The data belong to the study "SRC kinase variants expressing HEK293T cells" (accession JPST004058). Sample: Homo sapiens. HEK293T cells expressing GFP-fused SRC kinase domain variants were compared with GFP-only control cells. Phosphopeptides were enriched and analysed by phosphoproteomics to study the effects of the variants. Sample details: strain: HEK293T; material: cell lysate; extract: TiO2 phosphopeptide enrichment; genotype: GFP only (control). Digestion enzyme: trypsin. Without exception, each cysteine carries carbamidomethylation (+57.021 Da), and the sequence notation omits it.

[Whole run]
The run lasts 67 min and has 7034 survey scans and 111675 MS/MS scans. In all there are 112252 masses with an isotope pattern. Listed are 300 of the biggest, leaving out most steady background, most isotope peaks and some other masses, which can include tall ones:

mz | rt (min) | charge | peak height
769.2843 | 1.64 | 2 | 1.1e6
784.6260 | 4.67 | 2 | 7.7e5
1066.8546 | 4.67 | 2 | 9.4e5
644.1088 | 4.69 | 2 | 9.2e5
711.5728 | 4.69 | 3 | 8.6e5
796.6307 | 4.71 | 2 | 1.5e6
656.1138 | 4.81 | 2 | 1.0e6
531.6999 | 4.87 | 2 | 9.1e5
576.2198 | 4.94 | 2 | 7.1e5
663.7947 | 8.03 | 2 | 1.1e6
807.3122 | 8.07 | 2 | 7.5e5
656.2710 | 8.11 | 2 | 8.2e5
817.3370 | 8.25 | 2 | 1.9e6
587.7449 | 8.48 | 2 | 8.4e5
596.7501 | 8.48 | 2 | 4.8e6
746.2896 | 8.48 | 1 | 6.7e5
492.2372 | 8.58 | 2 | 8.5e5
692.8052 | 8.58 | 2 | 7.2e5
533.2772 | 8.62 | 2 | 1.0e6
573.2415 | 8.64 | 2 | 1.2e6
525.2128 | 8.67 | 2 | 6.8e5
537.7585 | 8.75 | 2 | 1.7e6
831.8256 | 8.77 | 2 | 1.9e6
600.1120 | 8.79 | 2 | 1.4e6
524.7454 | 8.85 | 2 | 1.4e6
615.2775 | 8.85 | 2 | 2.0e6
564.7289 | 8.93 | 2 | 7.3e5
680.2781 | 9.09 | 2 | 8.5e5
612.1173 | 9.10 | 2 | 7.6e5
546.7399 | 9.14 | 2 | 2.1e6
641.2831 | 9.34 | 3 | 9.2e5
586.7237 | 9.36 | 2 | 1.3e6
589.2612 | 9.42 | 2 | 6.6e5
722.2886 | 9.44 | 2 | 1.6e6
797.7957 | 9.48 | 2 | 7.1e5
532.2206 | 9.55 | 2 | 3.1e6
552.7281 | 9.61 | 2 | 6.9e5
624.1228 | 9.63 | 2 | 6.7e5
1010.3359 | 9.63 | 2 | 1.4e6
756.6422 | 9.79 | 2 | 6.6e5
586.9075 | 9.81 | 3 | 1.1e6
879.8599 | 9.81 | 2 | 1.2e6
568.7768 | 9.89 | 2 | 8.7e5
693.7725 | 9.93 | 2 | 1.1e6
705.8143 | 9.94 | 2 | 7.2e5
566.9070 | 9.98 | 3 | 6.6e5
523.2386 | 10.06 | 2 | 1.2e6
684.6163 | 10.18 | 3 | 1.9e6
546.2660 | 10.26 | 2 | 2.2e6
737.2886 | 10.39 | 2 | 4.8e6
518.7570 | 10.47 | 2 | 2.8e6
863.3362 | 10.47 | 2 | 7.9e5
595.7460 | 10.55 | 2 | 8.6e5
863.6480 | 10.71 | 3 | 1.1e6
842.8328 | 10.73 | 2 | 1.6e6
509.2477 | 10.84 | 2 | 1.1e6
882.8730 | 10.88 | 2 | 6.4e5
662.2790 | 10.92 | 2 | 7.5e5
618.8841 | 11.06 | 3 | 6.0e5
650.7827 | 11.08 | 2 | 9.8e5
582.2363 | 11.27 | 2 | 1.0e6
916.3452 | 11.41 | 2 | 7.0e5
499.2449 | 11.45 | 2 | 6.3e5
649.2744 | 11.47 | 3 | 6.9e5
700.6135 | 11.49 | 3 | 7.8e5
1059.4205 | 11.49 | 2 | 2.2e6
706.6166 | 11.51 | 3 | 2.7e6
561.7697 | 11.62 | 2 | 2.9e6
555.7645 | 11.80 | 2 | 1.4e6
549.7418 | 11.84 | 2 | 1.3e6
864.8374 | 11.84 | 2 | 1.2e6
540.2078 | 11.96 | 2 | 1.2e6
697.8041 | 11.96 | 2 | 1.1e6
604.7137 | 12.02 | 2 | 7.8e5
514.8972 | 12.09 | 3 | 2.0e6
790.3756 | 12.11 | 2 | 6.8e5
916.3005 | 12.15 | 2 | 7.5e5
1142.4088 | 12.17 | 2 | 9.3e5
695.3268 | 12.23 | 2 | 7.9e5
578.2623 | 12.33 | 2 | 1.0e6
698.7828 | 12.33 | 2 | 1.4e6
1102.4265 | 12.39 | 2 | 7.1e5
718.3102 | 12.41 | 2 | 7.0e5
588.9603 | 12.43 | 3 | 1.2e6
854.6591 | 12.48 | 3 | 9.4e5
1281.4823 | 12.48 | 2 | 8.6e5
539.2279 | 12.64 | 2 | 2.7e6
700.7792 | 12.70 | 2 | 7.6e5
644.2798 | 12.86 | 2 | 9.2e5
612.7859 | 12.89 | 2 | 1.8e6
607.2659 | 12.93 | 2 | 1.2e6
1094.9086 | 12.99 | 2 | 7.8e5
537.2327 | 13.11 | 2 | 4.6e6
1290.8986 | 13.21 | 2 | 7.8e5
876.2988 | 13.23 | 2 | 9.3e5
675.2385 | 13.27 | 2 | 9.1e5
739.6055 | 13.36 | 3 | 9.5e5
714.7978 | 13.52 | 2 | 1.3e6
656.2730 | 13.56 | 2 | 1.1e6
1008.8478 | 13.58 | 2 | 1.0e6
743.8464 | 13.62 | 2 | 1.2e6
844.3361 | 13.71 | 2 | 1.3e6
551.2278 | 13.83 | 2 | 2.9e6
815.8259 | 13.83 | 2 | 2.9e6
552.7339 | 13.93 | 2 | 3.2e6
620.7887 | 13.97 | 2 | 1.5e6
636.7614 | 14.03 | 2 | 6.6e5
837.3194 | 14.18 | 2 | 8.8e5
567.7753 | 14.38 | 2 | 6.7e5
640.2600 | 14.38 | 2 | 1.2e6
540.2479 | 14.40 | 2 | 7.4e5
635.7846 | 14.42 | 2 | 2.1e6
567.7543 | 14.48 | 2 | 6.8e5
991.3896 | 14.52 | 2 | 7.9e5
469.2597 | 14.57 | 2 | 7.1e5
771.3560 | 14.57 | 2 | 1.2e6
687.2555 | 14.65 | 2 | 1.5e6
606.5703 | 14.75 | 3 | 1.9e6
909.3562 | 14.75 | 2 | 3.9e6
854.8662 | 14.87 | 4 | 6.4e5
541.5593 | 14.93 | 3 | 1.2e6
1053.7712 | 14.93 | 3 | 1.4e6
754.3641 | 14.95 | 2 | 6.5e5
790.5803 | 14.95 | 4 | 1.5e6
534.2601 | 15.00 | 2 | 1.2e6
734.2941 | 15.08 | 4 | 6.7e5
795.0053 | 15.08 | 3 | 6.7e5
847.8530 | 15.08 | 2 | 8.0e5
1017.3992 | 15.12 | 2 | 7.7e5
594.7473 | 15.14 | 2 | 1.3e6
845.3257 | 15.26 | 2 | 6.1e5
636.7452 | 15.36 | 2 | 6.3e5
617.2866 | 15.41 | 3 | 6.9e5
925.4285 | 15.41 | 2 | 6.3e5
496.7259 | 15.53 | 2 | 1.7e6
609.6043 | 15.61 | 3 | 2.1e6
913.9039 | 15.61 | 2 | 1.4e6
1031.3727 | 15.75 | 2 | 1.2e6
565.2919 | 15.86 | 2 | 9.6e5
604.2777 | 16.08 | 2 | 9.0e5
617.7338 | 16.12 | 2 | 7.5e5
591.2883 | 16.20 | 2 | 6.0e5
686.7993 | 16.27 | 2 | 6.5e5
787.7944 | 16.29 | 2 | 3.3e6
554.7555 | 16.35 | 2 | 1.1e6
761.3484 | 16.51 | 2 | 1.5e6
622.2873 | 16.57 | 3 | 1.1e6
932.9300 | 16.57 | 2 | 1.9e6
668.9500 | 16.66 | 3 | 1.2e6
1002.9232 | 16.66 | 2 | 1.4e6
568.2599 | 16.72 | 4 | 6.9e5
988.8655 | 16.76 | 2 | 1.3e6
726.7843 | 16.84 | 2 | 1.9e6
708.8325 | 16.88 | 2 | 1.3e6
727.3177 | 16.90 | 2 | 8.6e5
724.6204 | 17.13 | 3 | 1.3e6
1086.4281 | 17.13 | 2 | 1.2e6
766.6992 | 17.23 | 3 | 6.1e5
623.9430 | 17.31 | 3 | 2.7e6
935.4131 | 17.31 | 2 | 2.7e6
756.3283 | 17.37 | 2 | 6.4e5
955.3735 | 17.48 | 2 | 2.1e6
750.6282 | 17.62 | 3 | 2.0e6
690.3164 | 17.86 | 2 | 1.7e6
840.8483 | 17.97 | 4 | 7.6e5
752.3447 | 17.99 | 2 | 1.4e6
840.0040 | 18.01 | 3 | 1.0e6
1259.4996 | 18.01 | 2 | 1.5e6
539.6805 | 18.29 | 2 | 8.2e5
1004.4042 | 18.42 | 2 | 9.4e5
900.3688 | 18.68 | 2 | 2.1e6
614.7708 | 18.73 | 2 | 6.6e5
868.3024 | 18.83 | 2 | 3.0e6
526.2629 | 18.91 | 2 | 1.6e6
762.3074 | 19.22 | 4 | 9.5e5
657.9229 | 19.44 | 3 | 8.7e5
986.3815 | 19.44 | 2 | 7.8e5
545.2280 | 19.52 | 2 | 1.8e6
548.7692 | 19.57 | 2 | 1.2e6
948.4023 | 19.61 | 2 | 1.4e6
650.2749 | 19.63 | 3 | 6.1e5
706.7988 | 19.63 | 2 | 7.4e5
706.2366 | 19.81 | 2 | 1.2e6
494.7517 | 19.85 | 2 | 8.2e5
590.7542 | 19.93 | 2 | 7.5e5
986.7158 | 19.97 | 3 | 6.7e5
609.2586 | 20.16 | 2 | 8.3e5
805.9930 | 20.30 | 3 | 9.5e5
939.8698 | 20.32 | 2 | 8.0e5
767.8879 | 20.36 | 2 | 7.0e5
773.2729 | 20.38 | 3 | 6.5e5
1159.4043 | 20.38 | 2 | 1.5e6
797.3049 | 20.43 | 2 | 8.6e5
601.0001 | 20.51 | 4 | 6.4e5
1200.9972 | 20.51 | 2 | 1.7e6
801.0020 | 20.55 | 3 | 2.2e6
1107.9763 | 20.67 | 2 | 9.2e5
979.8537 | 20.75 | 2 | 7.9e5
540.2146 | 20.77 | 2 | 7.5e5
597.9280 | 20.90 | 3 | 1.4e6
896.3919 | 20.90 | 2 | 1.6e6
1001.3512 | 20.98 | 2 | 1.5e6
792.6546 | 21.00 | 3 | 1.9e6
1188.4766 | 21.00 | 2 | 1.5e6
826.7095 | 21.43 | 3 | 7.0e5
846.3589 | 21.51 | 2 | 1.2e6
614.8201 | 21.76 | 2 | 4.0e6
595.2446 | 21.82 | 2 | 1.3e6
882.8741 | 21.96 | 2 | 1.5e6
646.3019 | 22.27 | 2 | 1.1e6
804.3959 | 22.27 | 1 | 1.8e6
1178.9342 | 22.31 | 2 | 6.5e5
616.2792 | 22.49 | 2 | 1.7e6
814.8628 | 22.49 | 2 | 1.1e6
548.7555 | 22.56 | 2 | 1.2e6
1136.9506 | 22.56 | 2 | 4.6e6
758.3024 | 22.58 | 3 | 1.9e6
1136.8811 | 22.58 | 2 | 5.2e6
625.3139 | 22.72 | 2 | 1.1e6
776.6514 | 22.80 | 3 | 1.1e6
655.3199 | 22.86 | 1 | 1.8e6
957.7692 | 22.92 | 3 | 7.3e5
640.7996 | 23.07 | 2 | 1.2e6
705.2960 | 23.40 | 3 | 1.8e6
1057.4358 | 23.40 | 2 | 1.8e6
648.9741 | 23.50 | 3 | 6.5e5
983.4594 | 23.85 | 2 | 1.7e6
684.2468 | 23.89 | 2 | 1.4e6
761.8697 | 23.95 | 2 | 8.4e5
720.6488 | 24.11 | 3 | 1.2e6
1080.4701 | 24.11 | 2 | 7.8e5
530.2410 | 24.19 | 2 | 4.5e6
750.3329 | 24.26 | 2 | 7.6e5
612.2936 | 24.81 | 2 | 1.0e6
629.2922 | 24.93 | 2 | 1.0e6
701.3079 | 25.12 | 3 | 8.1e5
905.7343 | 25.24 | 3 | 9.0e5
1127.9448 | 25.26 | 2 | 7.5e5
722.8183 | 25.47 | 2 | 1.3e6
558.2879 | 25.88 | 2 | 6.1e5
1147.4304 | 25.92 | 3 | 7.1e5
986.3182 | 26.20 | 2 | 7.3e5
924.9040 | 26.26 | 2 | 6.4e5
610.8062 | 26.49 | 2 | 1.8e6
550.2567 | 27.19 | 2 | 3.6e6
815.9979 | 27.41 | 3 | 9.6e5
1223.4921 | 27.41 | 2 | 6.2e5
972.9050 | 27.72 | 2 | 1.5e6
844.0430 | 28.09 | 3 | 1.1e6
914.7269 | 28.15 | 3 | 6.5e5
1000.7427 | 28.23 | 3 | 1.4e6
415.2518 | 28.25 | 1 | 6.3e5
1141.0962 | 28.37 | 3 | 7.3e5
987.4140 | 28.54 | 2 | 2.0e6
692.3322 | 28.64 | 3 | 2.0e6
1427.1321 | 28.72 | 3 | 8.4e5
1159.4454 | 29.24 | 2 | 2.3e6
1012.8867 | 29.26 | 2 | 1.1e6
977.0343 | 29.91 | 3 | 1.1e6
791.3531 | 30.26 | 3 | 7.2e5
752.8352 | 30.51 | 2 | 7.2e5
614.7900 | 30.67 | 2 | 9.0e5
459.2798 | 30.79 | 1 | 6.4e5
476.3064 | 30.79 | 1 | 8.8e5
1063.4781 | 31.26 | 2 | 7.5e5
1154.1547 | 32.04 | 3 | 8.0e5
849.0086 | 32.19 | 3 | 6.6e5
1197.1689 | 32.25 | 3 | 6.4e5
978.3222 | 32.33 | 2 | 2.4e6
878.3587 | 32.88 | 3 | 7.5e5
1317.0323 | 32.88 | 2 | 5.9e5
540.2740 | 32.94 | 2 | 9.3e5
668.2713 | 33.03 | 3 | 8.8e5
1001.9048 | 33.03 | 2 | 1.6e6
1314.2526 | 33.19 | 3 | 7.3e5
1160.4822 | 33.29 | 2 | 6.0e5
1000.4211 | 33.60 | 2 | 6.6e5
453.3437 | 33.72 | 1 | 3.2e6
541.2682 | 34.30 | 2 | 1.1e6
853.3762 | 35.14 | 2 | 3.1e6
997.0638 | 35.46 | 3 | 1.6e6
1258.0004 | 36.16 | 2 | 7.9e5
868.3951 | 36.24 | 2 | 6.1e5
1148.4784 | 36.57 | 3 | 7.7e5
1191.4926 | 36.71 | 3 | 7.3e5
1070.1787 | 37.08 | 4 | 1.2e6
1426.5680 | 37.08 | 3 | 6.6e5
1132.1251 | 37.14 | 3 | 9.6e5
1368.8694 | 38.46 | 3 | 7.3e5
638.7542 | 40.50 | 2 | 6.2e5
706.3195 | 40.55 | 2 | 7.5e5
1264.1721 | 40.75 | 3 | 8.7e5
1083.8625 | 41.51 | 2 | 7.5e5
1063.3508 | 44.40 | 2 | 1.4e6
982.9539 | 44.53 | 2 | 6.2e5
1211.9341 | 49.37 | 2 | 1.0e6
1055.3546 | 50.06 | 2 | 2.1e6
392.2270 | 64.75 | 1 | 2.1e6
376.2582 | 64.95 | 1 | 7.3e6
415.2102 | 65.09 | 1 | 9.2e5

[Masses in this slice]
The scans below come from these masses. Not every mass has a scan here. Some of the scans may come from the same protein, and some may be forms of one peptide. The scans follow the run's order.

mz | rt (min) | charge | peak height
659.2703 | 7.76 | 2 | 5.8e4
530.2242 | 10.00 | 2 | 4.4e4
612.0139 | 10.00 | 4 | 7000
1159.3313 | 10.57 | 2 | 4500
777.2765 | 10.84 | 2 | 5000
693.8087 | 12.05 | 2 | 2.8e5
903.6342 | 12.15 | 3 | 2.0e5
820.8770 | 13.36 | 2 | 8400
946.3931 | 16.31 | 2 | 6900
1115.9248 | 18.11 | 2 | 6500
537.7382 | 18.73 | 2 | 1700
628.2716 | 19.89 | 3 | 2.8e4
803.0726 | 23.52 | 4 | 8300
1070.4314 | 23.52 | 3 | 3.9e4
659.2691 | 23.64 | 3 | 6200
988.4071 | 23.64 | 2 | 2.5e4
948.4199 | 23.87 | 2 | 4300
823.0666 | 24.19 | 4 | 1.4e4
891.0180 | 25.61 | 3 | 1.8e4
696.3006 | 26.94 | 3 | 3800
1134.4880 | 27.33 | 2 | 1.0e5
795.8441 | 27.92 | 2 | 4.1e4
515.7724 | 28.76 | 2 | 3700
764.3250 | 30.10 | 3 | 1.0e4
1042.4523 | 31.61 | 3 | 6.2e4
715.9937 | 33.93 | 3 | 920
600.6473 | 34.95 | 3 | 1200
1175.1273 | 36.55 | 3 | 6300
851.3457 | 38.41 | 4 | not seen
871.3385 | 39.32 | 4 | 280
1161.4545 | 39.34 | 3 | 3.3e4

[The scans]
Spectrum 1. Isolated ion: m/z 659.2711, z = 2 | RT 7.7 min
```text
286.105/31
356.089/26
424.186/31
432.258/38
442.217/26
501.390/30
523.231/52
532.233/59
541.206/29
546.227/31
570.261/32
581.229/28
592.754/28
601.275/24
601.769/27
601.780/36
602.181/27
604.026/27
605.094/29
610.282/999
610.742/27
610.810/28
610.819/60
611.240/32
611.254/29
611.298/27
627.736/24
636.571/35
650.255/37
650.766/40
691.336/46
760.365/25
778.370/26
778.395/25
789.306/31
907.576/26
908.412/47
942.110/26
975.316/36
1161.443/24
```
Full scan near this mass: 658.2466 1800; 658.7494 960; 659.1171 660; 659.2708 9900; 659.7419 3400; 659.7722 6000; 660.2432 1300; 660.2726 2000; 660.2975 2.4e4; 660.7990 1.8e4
Possible peptides:
1. GVS[Phospho]SESSGDREK, low
2. GVSS[Phospho]ESSGDREK, very low
3. GVSSES[Phospho]SGDREK, very low
Localization is not certain.
From: Splicing factor 3B subunit 2 (SF3B2, Q13435)
Identified fragments for the leading candidate: y3 = 432.26, y10-H3PO4++ = 532.23, y10++ = 581.23, precursor-H3PO4++ = 610.28, precursor-NH3++ = 650.77, y6 = 691.34, y7-H2O = 760.37, y7 = 778.37, y10 = 1161.44

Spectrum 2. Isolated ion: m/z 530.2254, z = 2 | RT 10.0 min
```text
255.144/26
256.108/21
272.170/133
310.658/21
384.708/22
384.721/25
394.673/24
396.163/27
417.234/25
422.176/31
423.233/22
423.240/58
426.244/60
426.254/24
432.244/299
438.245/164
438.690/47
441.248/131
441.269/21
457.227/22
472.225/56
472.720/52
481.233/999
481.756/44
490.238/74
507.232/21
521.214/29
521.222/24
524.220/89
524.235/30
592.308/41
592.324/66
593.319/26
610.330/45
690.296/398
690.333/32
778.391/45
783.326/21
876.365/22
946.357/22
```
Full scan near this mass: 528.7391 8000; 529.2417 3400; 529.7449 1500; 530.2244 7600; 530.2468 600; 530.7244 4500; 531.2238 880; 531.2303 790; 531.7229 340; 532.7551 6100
Possible peptides:
1. LSRS[Phospho]PS[Phospho]PR, medium
2. LS[Phospho]RSPS[Phospho]PR, very low
Localization is not certain.
From: Serine/arginine-rich splicing factor 11 (SRSF11, Q05519)
Identified fragments for the leading candidate: y2-NH3 = 255.14, y2 = 272.17, b4-H3PO4 = 426.24, y4-H3PO4 = 438.25, precursor-H3PO4++ = 481.23, precursor-H2O++ = 521.21, b4 = 524.22, b6-H3PO4 = 690.30, y7 = 946.36

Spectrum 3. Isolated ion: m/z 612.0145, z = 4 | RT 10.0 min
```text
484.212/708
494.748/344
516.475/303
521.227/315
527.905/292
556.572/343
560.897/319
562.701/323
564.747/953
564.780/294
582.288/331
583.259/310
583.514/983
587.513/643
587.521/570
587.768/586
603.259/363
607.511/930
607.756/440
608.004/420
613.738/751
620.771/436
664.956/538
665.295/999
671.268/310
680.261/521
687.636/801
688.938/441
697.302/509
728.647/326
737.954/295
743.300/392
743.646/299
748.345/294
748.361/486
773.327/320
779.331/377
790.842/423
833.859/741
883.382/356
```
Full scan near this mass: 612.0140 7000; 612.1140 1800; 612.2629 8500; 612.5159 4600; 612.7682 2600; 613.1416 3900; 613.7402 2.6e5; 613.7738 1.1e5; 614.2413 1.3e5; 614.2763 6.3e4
Possible peptides:
1. KSAS[Phospho]PEVSEGHENQHGQESEAK, medium
2. KS[Phospho]ASPEVSEGHENQHGQESEAK, very low
Localization is not certain.
From: Ribonuclease H1 (RNASEH1, O60930)
Identified fragments for the leading candidate: y13+++ = 484.21, b6-H3PO4 = 582.29, precursor-H3PO4++++ = 587.52, precursor-H3PO4++++ 13C = 587.77, precursor-H2O++++ = 607.51, precursor-NH3++++ = 607.76, precursor-NH3++++ 13C = 608.00, b18+++ = 671.27, b6 = 680.26, y12++ = 697.30, b20+++ = 743.30, y7 = 748.35, b7 = 779.33, y15++ = 833.86, y16++ = 883.38

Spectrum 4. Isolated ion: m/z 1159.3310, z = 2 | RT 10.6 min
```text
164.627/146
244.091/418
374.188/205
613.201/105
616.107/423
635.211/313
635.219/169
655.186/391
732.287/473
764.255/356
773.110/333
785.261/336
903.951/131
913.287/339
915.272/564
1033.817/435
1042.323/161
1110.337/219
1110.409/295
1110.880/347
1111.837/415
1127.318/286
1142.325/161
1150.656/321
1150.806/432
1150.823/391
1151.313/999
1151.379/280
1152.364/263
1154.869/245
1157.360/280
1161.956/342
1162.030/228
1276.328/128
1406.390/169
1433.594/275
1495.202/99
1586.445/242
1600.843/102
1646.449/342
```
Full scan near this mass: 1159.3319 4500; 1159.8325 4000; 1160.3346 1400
Possible peptides: none found

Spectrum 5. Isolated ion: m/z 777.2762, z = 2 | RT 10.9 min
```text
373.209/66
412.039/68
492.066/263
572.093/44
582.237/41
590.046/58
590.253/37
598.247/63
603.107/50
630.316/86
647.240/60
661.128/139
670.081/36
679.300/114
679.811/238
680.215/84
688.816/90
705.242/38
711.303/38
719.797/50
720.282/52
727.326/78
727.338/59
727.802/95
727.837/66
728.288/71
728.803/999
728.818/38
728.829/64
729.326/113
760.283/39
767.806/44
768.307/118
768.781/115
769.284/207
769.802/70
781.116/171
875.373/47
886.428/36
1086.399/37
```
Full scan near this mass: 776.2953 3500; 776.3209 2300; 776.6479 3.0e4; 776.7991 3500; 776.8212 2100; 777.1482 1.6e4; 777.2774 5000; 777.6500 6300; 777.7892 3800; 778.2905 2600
Possible peptides: unidentified

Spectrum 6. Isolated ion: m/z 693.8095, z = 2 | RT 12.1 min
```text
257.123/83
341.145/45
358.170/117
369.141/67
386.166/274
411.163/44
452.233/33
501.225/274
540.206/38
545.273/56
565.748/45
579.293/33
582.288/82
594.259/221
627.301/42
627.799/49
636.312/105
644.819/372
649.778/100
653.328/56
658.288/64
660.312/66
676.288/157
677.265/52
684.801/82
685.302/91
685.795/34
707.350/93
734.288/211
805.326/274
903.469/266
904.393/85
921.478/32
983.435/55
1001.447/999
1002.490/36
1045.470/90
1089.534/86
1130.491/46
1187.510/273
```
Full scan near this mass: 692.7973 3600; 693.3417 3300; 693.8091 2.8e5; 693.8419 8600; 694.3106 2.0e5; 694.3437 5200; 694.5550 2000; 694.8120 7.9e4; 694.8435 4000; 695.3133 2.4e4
Possible peptides:
1. AQGEPVAGHES[Phospho]PK, high
From: Protein transport protein Sec31A (SEC31A, O94979)
Identified fragments: b3 = 257.12, a4 = 358.17, b4-NH3 = 369.14, b4 = 386.17, y3 = 411.16, y9-H3PO4++ = 452.23, y9++ = 501.23, y4 = 540.21, y11-H3PO4++ = 545.27, y10++ = 565.75, y5-H3PO4 = 579.29, b6 = 582.29, y11++ = 594.26, y6-H3PO4 = 636.31, precursor-H3PO4++ = 644.82, y12-NH3++ = 649.78, b7 = 653.33, y12++ = 658.29, y5 = 677.27, precursor-H2O++ = 684.80, precursor-H2O++ 13C = 685.30, y7-H3PO4 = 707.35, y6 = 734.29, y7 = 805.33, y9-H3PO4 = 903.47, y8 = 904.39, y9-H2O = 983.44, y9 = 1001.45, b11-H3PO4 = 1045.47, y11-H3PO4 = 1089.53, y10 = 1130.49, y11 = 1187.51

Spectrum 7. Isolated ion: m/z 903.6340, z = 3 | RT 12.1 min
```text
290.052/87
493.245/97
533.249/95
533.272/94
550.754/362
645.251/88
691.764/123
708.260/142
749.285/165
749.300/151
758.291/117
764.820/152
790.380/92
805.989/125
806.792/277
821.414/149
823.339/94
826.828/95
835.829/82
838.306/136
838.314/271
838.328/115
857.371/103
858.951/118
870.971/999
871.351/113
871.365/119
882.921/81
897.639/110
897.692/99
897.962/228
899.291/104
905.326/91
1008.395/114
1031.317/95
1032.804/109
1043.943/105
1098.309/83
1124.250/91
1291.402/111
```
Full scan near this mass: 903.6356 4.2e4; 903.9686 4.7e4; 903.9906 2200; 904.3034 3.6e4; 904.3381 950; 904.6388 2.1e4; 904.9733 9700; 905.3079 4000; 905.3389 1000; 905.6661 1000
Possible peptides:
1. KGFEEEHKDS[Phospho]DDDS[Phospho]S[Phospho]DDEQEK, medium
From: Splicing factor 3B subunit 2 (SF3B2, Q13435), if the peptide is right
Identified fragments: b8++ = 493.25, y4 = 533.25, b9++ = 550.75, b11++ = 691.76, b12++ = 749.29, b13++ = 806.79, b7 = 857.37, precursor-H3PO4+++ = 870.97, precursor-H2O+++ = 897.64, precursor-NH3+++ = 897.96, b16++ = 1031.32

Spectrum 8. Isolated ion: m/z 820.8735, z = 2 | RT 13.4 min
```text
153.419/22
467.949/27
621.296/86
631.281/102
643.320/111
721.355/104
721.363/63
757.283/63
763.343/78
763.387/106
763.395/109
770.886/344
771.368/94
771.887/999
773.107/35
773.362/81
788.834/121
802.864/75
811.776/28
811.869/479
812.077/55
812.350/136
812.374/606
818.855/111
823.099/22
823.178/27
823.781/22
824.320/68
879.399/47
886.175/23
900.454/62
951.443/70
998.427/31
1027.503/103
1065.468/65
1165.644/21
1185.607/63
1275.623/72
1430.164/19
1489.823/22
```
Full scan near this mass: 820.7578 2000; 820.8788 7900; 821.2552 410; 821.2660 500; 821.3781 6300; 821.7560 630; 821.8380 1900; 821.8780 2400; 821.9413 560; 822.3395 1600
Possible peptides:
1. EAASQRPLS[Phospho]SSASNR, low
2. EAASQRPLSSSAS[Phospho]NR, very low
Localization is not certain.
From: E3 ubiquitin-protein ligase HECTD1 (HECTD1, Q9ULT8), if the peptide is right
Identified fragments for the leading candidate: y6 = 621.30, b6 = 643.32, precursor-H3PO4++ = 771.89, precursor-H2O++ = 811.87, precursor-NH3++ = 812.35, precursor-H2O++ 13C = 812.37, y9-H3PO4 = 900.45, y9 = 998.43

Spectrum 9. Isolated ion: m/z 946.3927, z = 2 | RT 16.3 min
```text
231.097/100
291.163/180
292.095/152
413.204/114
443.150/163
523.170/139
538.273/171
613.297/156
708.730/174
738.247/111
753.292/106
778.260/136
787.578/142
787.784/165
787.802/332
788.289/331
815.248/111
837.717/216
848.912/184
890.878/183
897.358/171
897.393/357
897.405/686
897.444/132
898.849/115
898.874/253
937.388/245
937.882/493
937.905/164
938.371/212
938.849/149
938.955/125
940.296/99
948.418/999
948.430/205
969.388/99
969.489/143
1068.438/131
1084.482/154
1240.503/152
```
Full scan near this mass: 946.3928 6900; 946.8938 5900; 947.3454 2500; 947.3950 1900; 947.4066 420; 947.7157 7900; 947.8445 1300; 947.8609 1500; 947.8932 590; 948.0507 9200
Possible peptides:
1. TEQSLAGPKGS[Phospho]PSES[Phospho]EK, very low
2. TEQSLAGPKGS[Phospho]PS[Phospho]ESEK, very low
3. TEQSLAGPKGSPS[Phospho]ES[Phospho]EK, very low
4. TEQS[Phospho]LAGPKGSPSES[Phospho]EK, very low
Localization is not certain.
From: Homeobox protein Hox-C10 (HOXC10, Q9NYD6), if the peptide is right
Identified fragments for the leading candidate: b2 = 231.10, y3 = 443.15, precursor-H3PO4++ = 897.41, precursor-H2O++ = 937.39, precursor-NH3++ = 937.88, b10 = 969.49

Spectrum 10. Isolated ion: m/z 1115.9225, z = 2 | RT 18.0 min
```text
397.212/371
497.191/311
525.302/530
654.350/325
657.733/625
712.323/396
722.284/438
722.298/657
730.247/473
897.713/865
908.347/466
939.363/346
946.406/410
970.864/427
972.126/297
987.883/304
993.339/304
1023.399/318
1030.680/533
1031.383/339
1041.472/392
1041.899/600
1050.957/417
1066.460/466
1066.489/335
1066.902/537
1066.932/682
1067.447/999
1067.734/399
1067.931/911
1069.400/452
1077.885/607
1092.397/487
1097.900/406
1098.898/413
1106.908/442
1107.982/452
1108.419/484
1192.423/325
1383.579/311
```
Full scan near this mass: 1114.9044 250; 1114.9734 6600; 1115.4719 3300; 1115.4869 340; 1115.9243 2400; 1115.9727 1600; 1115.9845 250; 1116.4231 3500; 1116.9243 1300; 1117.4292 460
Possible peptides:
1. LGPEKEEEES[Phospho]DGEPEDSSTS, fairly high
From: DIS3-like exonuclease 2 (DIS3L2, Q8IYB7)
Identified fragments: b4 = 397.21, b5 = 525.30, b6 = 654.35, y7 = 722.28, y9 = 908.35, b9 = 1041.47, precursor-H3PO4++ = 1066.93, y11-H3PO4 = 1092.40, precursor-H2O++ = 1106.91

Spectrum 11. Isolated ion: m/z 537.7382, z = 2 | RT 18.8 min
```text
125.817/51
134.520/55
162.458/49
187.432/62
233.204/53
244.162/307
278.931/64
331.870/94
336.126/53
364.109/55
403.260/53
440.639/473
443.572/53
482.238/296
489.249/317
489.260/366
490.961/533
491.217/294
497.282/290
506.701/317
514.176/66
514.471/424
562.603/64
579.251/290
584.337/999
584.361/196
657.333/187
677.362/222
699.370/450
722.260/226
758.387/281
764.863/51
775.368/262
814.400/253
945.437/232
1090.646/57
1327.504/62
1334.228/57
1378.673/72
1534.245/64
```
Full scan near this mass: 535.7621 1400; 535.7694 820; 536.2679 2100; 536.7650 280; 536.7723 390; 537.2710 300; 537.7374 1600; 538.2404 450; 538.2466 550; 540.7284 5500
Possible peptides:
1. EMDDPSVGPK, medium
From: Splicing factor 3B subunit 2 (SF3B2, Q13435), if the peptide is right
Identified fragments: y2 = 244.16, y6 = 584.34, y7 = 699.37, y8 = 814.40, y9 = 945.44

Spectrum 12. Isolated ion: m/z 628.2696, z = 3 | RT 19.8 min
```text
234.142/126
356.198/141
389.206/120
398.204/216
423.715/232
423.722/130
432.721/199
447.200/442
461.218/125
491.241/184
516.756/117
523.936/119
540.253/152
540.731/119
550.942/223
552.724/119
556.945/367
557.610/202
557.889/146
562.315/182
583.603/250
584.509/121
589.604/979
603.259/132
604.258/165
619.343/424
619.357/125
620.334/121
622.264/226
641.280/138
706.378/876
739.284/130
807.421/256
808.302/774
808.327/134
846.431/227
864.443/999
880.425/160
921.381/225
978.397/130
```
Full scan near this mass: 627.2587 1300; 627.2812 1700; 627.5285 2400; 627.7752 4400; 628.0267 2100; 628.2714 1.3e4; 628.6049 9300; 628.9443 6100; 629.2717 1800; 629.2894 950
Possible peptides:
1. RAQS[Phospho]TDS[Phospho]LGTSGSLQSK, medium
2. RAQST[Phospho]DS[Phospho]LGTSGSLQSK, very low
3. RAQS[Phospho]T[Phospho]DSLGTSGSLQSK, very low
Localization is not certain.
From: Rab GTPase-binding effector protein 1 (RABEP1, Q15276)
Identified fragments for the leading candidate: y2 = 234.14, b3 = 356.20, y9-H2O++ = 423.72, y9++ = 432.72, y5 = 562.32, y6 = 619.34, precursor-H2O+++ = 622.26, y7 = 706.38, b6 = 739.28, y8 = 807.42, b7-H3PO4 = 808.30, y9-H2O = 846.43, y9 = 864.44, b8-H3PO4 = 921.38, b9-H3PO4 = 978.40

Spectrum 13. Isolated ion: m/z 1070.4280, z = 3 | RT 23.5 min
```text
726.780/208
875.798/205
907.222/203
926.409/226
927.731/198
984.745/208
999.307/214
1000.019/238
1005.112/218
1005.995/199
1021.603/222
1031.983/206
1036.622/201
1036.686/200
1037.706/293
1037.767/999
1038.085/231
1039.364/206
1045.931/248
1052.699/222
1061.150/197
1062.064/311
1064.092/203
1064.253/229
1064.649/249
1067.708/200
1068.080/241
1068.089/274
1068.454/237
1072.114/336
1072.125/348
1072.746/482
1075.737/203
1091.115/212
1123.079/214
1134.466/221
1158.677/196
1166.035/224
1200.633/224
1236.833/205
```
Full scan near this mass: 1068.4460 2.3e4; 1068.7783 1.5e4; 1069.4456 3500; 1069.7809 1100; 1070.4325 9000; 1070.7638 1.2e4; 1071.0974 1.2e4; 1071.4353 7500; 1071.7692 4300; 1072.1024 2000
Possible peptides:
1. MQNT[Phospho]DDEERPQLSDDERQQLS[Phospho]EEEK, very low
2. MQNTDDEERPQLS[Phospho]DDERQQLS[Phospho]EEEK, very low
3. MQNT[Phospho]DDEERPQLS[Phospho]DDERQQLSEEEK, very low
Localization is not certain.
From: RNA polymerase-associated protein LEO1 (LEO1, Q8WVC0), if the peptide is right
Identified fragments for the leading candidate: precursor-H3PO4+++ = 1037.77, b18++ = 1134.47

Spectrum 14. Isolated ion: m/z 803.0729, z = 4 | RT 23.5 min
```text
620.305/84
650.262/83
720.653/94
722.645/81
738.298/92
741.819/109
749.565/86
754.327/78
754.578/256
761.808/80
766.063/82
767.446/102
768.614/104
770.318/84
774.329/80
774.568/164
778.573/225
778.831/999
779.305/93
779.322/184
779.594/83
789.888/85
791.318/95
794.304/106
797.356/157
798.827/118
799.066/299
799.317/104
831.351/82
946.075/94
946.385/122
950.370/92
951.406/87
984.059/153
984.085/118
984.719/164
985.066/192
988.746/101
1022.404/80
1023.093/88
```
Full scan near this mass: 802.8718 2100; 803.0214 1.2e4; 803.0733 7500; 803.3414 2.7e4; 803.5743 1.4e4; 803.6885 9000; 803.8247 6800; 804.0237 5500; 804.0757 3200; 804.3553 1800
Possible peptides:
1. MQNT[Phospho]DDEERPQLSDDERQQLS[Phospho]EEEK, very low
2. MQNTDDEERPQLS[Phospho]DDERQQLS[Phospho]EEEK, very low
3. MQNT[Phospho]DDEERPQLS[Phospho]DDERQQLSEEEK, very low
Localization is not certain.
From: RNA polymerase-associated protein LEO1 (LEO1, Q8WVC0), if the peptide is right
Identified fragments for the leading candidate: y23++++ = 738.30, precursor-H3PO4++++ = 778.57, precursor-NH3++++ = 798.83, b19+++ = 799.32, y23+++ = 984.06

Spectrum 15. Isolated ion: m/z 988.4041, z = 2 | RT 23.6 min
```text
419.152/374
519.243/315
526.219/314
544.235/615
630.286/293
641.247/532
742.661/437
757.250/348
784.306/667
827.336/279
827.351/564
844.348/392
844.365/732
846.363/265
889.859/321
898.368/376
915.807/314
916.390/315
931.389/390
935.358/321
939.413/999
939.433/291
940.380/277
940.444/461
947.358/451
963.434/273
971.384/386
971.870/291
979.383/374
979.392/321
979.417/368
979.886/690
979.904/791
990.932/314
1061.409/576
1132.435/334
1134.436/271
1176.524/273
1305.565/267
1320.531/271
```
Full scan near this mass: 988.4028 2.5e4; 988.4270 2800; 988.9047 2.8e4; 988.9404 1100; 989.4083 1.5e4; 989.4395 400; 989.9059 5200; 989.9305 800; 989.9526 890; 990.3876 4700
Possible peptides:
1. QASEQNWANYS[Phospho]AEQNR, fairly high
From: Gap junction alpha-1 protein (GJA1, P17302)
Identified fragments: b5-H2O = 526.22, b5 = 544.24, b6-NH3 = 641.25, y6 = 784.31, b7-NH3 = 827.34, b7 = 844.37, b8-NH3 = 898.37, precursor-H3PO4++ = 939.41, y7 = 947.36, y8-H3PO4 = 963.43, precursor-H2O++ = 979.39, precursor-NH3++ = 979.89, y8 = 1061.41, y9 = 1132.44

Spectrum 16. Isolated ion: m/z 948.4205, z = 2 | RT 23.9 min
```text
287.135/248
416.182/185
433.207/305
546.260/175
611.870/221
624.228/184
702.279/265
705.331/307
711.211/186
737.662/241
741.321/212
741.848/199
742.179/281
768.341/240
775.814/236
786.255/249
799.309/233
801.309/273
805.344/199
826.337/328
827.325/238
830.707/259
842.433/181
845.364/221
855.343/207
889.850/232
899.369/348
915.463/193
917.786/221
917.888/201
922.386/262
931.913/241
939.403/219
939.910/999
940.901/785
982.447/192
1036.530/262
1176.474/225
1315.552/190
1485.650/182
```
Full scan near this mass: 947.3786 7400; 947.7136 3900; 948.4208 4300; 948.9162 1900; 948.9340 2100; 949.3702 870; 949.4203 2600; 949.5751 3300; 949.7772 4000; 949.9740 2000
Possible peptides:
1. QASEQNWANYSAEQNR, low
From: Gap junction alpha-1 protein (GJA1, P17302), if the peptide is right
Identified fragments: b3 = 287.14, b4 = 416.18, y4 = 546.26, y13++ = 805.34, b7-H2O = 826.34, b7-NH3 = 827.33, precursor-H2O++ = 939.40, precursor-NH3++ = 939.91

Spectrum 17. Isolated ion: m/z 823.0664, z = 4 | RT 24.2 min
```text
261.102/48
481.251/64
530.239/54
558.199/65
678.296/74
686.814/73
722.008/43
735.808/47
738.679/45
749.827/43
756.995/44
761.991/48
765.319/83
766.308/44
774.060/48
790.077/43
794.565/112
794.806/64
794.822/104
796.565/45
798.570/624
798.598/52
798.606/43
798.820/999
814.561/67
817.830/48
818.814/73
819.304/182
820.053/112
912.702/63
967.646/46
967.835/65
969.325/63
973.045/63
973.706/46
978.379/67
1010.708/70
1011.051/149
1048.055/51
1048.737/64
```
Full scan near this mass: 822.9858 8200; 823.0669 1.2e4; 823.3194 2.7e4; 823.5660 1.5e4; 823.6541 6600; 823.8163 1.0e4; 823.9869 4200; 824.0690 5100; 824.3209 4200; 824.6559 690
Possible peptides: unassigned

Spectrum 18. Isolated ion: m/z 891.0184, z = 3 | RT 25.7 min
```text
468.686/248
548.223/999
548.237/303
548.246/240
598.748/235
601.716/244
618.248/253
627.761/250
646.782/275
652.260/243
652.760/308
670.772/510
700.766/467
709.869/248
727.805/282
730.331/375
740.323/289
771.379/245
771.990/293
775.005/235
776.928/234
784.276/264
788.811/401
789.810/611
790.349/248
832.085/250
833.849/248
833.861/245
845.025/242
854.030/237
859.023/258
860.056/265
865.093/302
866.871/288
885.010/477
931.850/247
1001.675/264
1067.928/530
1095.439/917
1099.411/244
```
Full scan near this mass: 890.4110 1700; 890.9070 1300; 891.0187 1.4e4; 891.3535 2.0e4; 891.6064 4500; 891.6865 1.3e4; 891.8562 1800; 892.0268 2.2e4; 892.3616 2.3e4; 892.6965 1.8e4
Possible peptides: unidentified

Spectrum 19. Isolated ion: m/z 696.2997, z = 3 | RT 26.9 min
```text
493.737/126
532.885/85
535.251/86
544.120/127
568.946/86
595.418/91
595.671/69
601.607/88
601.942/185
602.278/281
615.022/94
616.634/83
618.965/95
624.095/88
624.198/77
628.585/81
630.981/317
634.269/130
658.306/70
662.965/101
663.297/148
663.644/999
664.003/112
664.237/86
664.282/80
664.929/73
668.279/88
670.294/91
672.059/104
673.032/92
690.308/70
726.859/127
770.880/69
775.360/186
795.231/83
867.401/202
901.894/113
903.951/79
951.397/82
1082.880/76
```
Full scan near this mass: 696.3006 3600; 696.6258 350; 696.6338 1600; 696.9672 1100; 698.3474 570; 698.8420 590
Possible peptides:
1. SVS[Phospho]PSPSVLS[Phospho]EGRDEPQR, very low
2. SVS[Phospho]PSPS[Phospho]VLSEGRDEPQR, very low
3. SVS[Phospho]PS[Phospho]PSVLSEGRDEPQR, very low
Localization is not certain.
From: Calcium-dependent secretion activator 2 (CADPS2, Q86UW7), if the peptide is right
Identified fragments for the leading candidate: y8++ = 493.74, y16+++ = 634.27, precursor-H3PO4+++ = 663.64, precursor-H2O+++ = 690.31, y13++ = 775.36, y15++ = 867.40, y16-H3PO4++ = 901.89

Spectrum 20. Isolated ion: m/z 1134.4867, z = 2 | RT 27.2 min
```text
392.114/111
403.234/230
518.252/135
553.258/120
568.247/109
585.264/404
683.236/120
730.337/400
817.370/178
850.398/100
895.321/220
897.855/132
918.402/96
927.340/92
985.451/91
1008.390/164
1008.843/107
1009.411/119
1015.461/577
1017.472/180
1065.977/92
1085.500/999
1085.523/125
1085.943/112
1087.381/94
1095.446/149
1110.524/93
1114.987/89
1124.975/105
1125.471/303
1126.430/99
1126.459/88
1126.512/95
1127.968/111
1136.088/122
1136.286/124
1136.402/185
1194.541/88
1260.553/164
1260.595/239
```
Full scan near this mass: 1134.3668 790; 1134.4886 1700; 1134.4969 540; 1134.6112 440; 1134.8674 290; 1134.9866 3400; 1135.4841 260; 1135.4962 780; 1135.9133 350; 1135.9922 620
Possible peptides:
1. SLSNS[Phospho]NPDISGTPTSPDDEVR, low
2. SLS[Phospho]NSNPDISGTPTSPDDEVR, very low
3. S[Phospho]LSNSNPDISGTPTSPDDEVR, very low
Localization is not certain.
From: Dedicator of cytokinesis protein 7 (DOCK7, Q96N67)
Identified fragments for the leading candidate: y3 = 403.23, y4 = 518.25, b6-H3PO4 = 585.26, b6 = 683.24, y6 = 730.34, y7 = 817.37, y16++ = 850.40, b8 = 895.32, y8 = 918.40, y19-H3PO4++ = 985.45, b9 = 1008.39, y9 = 1015.46, precursor-H3PO4++ = 1085.50, b10 = 1095.45, precursor-H2O++ = 1125.47, y12 = 1260.55

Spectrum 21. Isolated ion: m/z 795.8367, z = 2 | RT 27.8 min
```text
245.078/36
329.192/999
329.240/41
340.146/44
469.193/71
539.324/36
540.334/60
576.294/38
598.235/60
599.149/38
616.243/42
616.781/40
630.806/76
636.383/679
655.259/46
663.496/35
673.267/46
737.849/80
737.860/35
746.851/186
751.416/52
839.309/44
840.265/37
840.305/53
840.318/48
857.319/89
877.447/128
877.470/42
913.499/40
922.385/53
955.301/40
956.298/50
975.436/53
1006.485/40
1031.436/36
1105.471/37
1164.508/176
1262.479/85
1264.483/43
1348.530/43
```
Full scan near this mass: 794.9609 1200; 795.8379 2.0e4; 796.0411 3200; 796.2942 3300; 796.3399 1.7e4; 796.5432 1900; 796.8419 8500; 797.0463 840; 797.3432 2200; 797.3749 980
Possible peptides:
1. ELDEEGS[Phospho]DPPLPGR, high
From: Protein cholesin (CHLSN, Q9BRJ6)
Identified fragments: DE internal = 245.08, y3 = 329.19, b3-H2O = 340.15, b4-H2O = 469.19, y5 = 539.32, b5-H2O = 598.24, b5 = 616.24, y6 = 636.38, b6-H2O = 655.26, b6 = 673.27, precursor-H3PO4++ = 746.85, y7 = 751.42, b7 = 840.27, b8-H3PO4 = 857.32, y9-H3PO4 = 877.45, b8 = 955.30, y9 = 975.44, y10-H3PO4 = 1006.49, b11-H3PO4 = 1164.51, b11 = 1262.48, y12 = 1348.53

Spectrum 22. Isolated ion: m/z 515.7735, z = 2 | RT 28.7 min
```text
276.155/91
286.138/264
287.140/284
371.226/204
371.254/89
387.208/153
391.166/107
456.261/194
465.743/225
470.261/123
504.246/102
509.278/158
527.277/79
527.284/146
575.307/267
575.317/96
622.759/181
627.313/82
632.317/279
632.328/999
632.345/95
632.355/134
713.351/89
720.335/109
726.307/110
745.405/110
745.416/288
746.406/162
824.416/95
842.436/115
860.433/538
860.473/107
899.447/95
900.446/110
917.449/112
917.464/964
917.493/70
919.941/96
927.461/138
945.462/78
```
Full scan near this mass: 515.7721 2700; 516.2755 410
Possible peptides:
1. LGDLGAIDEK, high
From: Structural maintenance of chromosomes protein 4 (SMC4, Q9NTJ3)
Identified fragments: y2 = 276.16, b3 = 286.14, b6-H2O = 509.28, b6 = 527.28, y5 = 575.31, y6 = 632.33, y7 = 745.41, y8-H2O = 842.44, y8 = 860.43, y9-H2O = 899.45, y9-NH3 = 900.45, y9 = 917.46

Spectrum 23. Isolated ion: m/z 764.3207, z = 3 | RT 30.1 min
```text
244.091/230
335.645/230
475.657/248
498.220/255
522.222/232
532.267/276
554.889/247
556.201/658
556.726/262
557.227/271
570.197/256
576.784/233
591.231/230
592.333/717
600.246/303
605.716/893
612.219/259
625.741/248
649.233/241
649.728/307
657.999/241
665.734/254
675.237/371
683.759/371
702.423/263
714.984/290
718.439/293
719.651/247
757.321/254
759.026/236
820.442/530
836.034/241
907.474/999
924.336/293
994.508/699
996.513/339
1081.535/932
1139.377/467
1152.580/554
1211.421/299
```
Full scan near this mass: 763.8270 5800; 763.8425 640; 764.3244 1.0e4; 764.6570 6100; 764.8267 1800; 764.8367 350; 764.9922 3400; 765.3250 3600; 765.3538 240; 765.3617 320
Possible peptides:
1. KGSSS[Phospho]S[Phospho]VCSVASSSDISLGSTK, very low
2. KGSS[Phospho]SS[Phospho]VCSVASSSDISLGSTK, very low
3. KGS[Phospho]SSS[Phospho]VCSVASSSDISLGSTK, very low
4. KGSS[Phospho]S[Phospho]SVCSVASSSDISLGSTK, very low
Localization is not certain.
From: E3 ubiquitin-protein ligase HECTD1 (HECTD1, Q9ULT8), if the peptide is right
Identified fragments for the leading candidate: y11-H2O++ = 532.27, b11-H3PO4++ = 556.73, b11-H3PO4++ 13C = 557.23, b10++ = 570.20, y12++ = 576.78, y6 = 592.33, b12-H3PO4++ = 600.25, b11++ = 605.72, b12++ = 649.23, b12++ 13C = 649.73, y8 = 820.44, y9 = 907.47, y10 = 994.51, y11 = 1081.54, b10 = 1139.38, y12 = 1152.58

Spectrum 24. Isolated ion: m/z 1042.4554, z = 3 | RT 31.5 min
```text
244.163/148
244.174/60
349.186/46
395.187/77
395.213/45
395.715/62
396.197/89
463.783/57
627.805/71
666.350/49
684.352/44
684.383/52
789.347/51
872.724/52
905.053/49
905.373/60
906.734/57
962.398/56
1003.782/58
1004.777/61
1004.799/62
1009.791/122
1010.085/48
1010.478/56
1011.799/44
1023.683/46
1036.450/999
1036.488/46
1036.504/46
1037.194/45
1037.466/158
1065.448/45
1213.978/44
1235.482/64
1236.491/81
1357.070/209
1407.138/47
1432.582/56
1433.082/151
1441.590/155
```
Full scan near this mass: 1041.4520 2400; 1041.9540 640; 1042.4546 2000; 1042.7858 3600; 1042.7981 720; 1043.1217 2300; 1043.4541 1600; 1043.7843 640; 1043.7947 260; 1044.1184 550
Possible peptides:
1. EPSVPASCAVSATYERS[Phospho]PS[Phospho]PAHLPDDPK, very low
2. EPSVPAS[Phospho]CAVSATYERS[Phospho]PSPAHLPDDPK, very low
3. EPSVPAS[Phospho]CAVSATYERSPS[Phospho]PAHLPDDPK, very low
4. EPSVPASCAVS[Phospho]ATYERS[Phospho]PSPAHLPDDPK, very low
Localization is not certain.
From: La-related protein 4B (LARP4B, Q92615), if the peptide is right
Identified fragments for the leading candidate: y2 = 244.16, b4-H2O = 395.19, y6-H2O = 666.35, y6 = 684.35, precursor-H3PO4+++ = 1009.79, precursor-H2O+++ = 1036.45, y24++ = 1357.07, b26-H2O++ = 1432.58, b26-NH3++ = 1433.08, b26++ = 1441.59

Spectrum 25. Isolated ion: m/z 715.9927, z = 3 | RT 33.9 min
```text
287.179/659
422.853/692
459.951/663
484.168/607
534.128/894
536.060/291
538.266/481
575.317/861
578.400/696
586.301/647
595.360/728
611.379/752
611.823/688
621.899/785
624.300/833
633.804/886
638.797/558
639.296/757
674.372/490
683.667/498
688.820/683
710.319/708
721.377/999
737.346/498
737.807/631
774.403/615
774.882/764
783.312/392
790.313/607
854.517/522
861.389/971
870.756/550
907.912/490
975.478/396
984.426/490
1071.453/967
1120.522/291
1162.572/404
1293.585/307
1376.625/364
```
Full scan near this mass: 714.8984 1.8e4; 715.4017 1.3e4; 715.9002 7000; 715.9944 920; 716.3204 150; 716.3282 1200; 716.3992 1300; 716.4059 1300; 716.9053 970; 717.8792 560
Possible peptides:
1. S[Phospho]KATPGAPALTSMT[Phospho]PTAVER, low
2. SKAT[Phospho]PGAPALTSMT[Phospho]PTAVER, very low
Localization is not certain.
From: Protein HIRA (HIRA, P54198), if the peptide is right
Identified fragments for the leading candidate: b11++ = 538.27, y5 = 575.32, b13-NH3++ = 638.80, b13-NH3++ 13C = 639.30, b14-H3PO4++ = 688.82, precursor-NH3+++ = 710.32, b15-H3PO4++ = 737.35, b14++ = 737.81, b9 = 861.39, y8 = 984.43, y9 = 1071.45, b13 = 1293.59, b14-H3PO4 = 1376.63

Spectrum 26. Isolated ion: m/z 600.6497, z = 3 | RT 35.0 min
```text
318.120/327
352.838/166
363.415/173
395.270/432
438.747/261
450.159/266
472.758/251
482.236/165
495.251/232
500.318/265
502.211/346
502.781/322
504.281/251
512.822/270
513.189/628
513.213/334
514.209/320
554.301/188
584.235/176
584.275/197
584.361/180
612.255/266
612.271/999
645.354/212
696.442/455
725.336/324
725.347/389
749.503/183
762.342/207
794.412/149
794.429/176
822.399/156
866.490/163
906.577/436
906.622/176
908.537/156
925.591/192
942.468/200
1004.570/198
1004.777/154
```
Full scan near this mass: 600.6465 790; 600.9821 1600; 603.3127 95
Possible peptides:
1. PQDGDVIAPLIT[Phospho]PQKK, medium
From: Deoxynucleoside triphosphate triphosphohydrolase SAMHD1 (SAMHD1, Q9Y3Z3), if the peptide is right
Identified fragments: y4 = 500.32, y8++ = 502.78, b5 = 513.19, b6 = 612.26, y6-H3PO4 = 696.44, b7 = 725.35, y6 = 794.41, y8-H3PO4 = 906.58, y8 = 1004.57

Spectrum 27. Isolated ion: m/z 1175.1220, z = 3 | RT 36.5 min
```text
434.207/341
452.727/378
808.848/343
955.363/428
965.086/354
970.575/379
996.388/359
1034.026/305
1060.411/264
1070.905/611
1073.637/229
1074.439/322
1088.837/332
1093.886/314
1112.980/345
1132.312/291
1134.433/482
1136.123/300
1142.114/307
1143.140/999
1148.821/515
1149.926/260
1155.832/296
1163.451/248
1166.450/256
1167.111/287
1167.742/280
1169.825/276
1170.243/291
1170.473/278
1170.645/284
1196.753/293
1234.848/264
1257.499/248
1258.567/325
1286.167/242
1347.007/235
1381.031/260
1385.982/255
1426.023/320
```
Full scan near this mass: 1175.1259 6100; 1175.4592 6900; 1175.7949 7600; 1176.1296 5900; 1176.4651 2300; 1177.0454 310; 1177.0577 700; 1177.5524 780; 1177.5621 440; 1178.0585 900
Possible peptides: no peptide assigned

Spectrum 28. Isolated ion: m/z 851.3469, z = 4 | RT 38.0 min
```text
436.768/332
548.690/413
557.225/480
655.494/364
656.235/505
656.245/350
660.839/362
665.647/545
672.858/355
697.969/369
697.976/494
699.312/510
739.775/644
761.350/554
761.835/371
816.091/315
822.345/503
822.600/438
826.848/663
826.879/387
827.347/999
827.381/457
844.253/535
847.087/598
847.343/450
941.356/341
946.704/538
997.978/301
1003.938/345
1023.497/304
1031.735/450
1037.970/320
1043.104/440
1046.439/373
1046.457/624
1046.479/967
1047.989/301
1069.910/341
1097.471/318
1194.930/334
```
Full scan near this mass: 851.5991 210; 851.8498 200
Possible peptides:
1. CDDS[Phospho]PRTPSNTPSAEADWS[Phospho]PGLELHPDYK, very low
2. CDDSPRT[Phospho]PSNTPSAEADWS[Phospho]PGLELHPDYK, very low
3. CDDS[Phospho]PRTPSNTPSAEADWSPGLELHPDY[Phospho]K, very low
4. CDDSPRT[Phospho]PSNTPSAEADWSPGLELHPDY[Phospho]K, very low
Localization is not certain.
From: Deoxynucleoside triphosphate triphosphohydrolase SAMHD1 (SAMHD1, Q9Y3Z3), if the peptide is right
Identified fragments for the leading candidate: b9++ = 548.69, b11++ = 656.24, y18+++ = 697.98, b13-NH3++ = 739.78, y12++ = 761.35, precursor-H3PO4++++ = 826.85, precursor-NH3++++ = 847.09, precursor-NH3++++ 13C = 847.34, b17++ = 941.36, b27+++ = 1031.74, y27+++ = 1043.10, y18++ = 1046.46, y19-H3PO4++ = 1047.99, b21++ = 1194.93

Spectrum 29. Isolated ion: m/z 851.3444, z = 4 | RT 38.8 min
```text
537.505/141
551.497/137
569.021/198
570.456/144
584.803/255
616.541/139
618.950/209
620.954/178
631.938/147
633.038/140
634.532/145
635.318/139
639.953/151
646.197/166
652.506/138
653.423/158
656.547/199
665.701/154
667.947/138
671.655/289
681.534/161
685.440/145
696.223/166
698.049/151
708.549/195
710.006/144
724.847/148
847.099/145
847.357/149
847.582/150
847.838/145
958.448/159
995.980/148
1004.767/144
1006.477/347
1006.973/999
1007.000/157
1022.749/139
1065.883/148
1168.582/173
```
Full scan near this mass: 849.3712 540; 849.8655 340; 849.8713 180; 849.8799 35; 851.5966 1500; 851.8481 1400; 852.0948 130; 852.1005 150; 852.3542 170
Possible peptides:
1. CDDS[Phospho]PRT[Phospho]PSNTPSAEADWSPGLELHPDYK, very low
2. CDDS[Phospho]PRTPSNT[Phospho]PSAEADWSPGLELHPDYK, very low
3. CDDS[Phospho]PRTPS[Phospho]NTPSAEADWSPGLELHPDYK, very low
4. CDDSPRT[Phospho]PSNT[Phospho]PSAEADWSPGLELHPDYK, very low
Localization is not certain.
From: Deoxynucleoside triphosphate triphosphohydrolase SAMHD1 (SAMHD1, Q9Y3Z3), if the peptide is right
Identified fragments for the leading candidate: y10++ = 584.80, b11++ = 696.22, precursor-NH3++++ = 847.10, precursor-NH3++++ 13C = 847.36, y26+++ = 1004.77, y18++ = 1006.48

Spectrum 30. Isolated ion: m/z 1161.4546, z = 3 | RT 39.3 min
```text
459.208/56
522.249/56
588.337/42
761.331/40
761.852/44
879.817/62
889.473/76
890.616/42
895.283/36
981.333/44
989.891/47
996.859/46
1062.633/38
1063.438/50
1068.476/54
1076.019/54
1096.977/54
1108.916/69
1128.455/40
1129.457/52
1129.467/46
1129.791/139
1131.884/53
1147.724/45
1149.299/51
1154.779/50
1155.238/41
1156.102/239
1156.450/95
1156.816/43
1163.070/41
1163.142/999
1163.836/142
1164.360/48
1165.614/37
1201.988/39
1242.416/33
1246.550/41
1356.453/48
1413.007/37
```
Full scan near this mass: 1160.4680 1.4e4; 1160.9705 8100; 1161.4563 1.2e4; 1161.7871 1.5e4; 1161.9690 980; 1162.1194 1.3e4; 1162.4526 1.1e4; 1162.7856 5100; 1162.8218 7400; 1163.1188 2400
Possible peptides: no reliable match

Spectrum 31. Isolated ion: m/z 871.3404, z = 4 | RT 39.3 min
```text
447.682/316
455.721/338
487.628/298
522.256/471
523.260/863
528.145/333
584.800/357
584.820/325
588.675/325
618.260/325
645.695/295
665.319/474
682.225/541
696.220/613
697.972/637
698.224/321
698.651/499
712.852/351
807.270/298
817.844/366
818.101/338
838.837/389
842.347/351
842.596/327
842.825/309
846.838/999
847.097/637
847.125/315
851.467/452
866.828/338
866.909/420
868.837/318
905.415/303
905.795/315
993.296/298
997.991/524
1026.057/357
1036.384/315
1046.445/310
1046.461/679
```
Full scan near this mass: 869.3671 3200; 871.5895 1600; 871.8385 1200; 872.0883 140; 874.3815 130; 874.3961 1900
Possible peptides: none found

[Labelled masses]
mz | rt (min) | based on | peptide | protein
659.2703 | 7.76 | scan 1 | GVS[Phospho]SESSGDREK (site uncertain) | SF3B2
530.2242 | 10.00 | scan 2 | LSRS[Phospho]PS[Phospho]PR (site uncertain) | SRSF11
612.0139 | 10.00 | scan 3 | KSAS[Phospho]PEVSEGHENQHGQESEAK (site uncertain) | RNASEH1
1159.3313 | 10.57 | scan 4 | unknown | -
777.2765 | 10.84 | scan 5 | unknown | -
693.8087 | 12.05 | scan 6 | AQGEPVAGHES[Phospho]PK | SEC31A
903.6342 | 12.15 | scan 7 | KGFEEEHKDS[Phospho]DDDS[Phospho]S[Phospho]DDEQEK (uncertain) | SF3B2, if the peptide is right
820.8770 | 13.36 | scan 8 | EAASQRPLS[Phospho]SSASNR (only a guess) | HECTD1, if the peptide is right
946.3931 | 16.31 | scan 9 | TEQSLAGPKGS[Phospho]PSES[Phospho]EK (only a guess) | HOXC10, if the peptide is right
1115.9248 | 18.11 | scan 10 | LGPEKEEEES[Phospho]DGEPEDSSTS | DIS3L2
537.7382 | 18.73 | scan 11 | EMDDPSVGPK (uncertain) | SF3B2, if the peptide is right
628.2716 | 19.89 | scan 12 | RAQS[Phospho]TDS[Phospho]LGTSGSLQSK (site uncertain) | RABEP1
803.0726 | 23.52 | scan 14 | MQNT[Phospho]DDEERPQLSDDERQQLS[Phospho]EEEK (only a guess) | LEO1, if the peptide is right
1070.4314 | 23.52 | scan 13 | MQNT[Phospho]DDEERPQLSDDERQQLS[Phospho]EEEK (only a guess) | LEO1, if the peptide is right
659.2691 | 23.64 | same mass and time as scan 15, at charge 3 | QASEQNWANYS[Phospho]AEQNR | GJA1
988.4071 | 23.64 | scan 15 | QASEQNWANYS[Phospho]AEQNR | GJA1
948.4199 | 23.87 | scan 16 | QASEQNWANYSAEQNR (uncertain) | GJA1, if the peptide is right
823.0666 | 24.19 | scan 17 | unknown | -
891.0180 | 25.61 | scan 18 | unknown | -
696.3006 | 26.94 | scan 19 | SVS[Phospho]PSPSVLS[Phospho]EGRDEPQR (only a guess) | CADPS2, if the peptide is right
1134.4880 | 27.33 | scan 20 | SLSNS[Phospho]NPDISGTPTSPDDEVR (site uncertain) | DOCK7
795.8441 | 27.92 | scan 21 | ELDEEGS[Phospho]DPPLPGR | CHLSN
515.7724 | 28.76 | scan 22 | LGDLGAIDEK | SMC4
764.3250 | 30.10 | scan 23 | KGSSS[Phospho]S[Phospho]VCSVASSSDISLGSTK (only a guess) | HECTD1, if the peptide is right
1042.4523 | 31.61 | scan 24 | EPSVPASCAVSATYERS[Phospho]PS[Phospho]PAHLPDDPK (only a guess) | LARP4B, if the peptide is right
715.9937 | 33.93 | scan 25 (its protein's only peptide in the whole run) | S[Phospho]KATPGAPALTSMT[Phospho]PTAVER (uncertain) | HIRA, if the peptide is right (rests on one peptide)
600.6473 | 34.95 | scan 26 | PQDGDVIAPLIT[Phospho]PQKK (uncertain) | SAMHD1, if the peptide is right
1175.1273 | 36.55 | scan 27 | unknown | -
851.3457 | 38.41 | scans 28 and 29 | CDDS[Phospho]PRTPSNTPSAEADWS[Phospho]PGLELHPDYK (only a guess) | SAMHD1, if the peptide is right
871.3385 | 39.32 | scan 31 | unknown | -
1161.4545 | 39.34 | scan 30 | unknown | -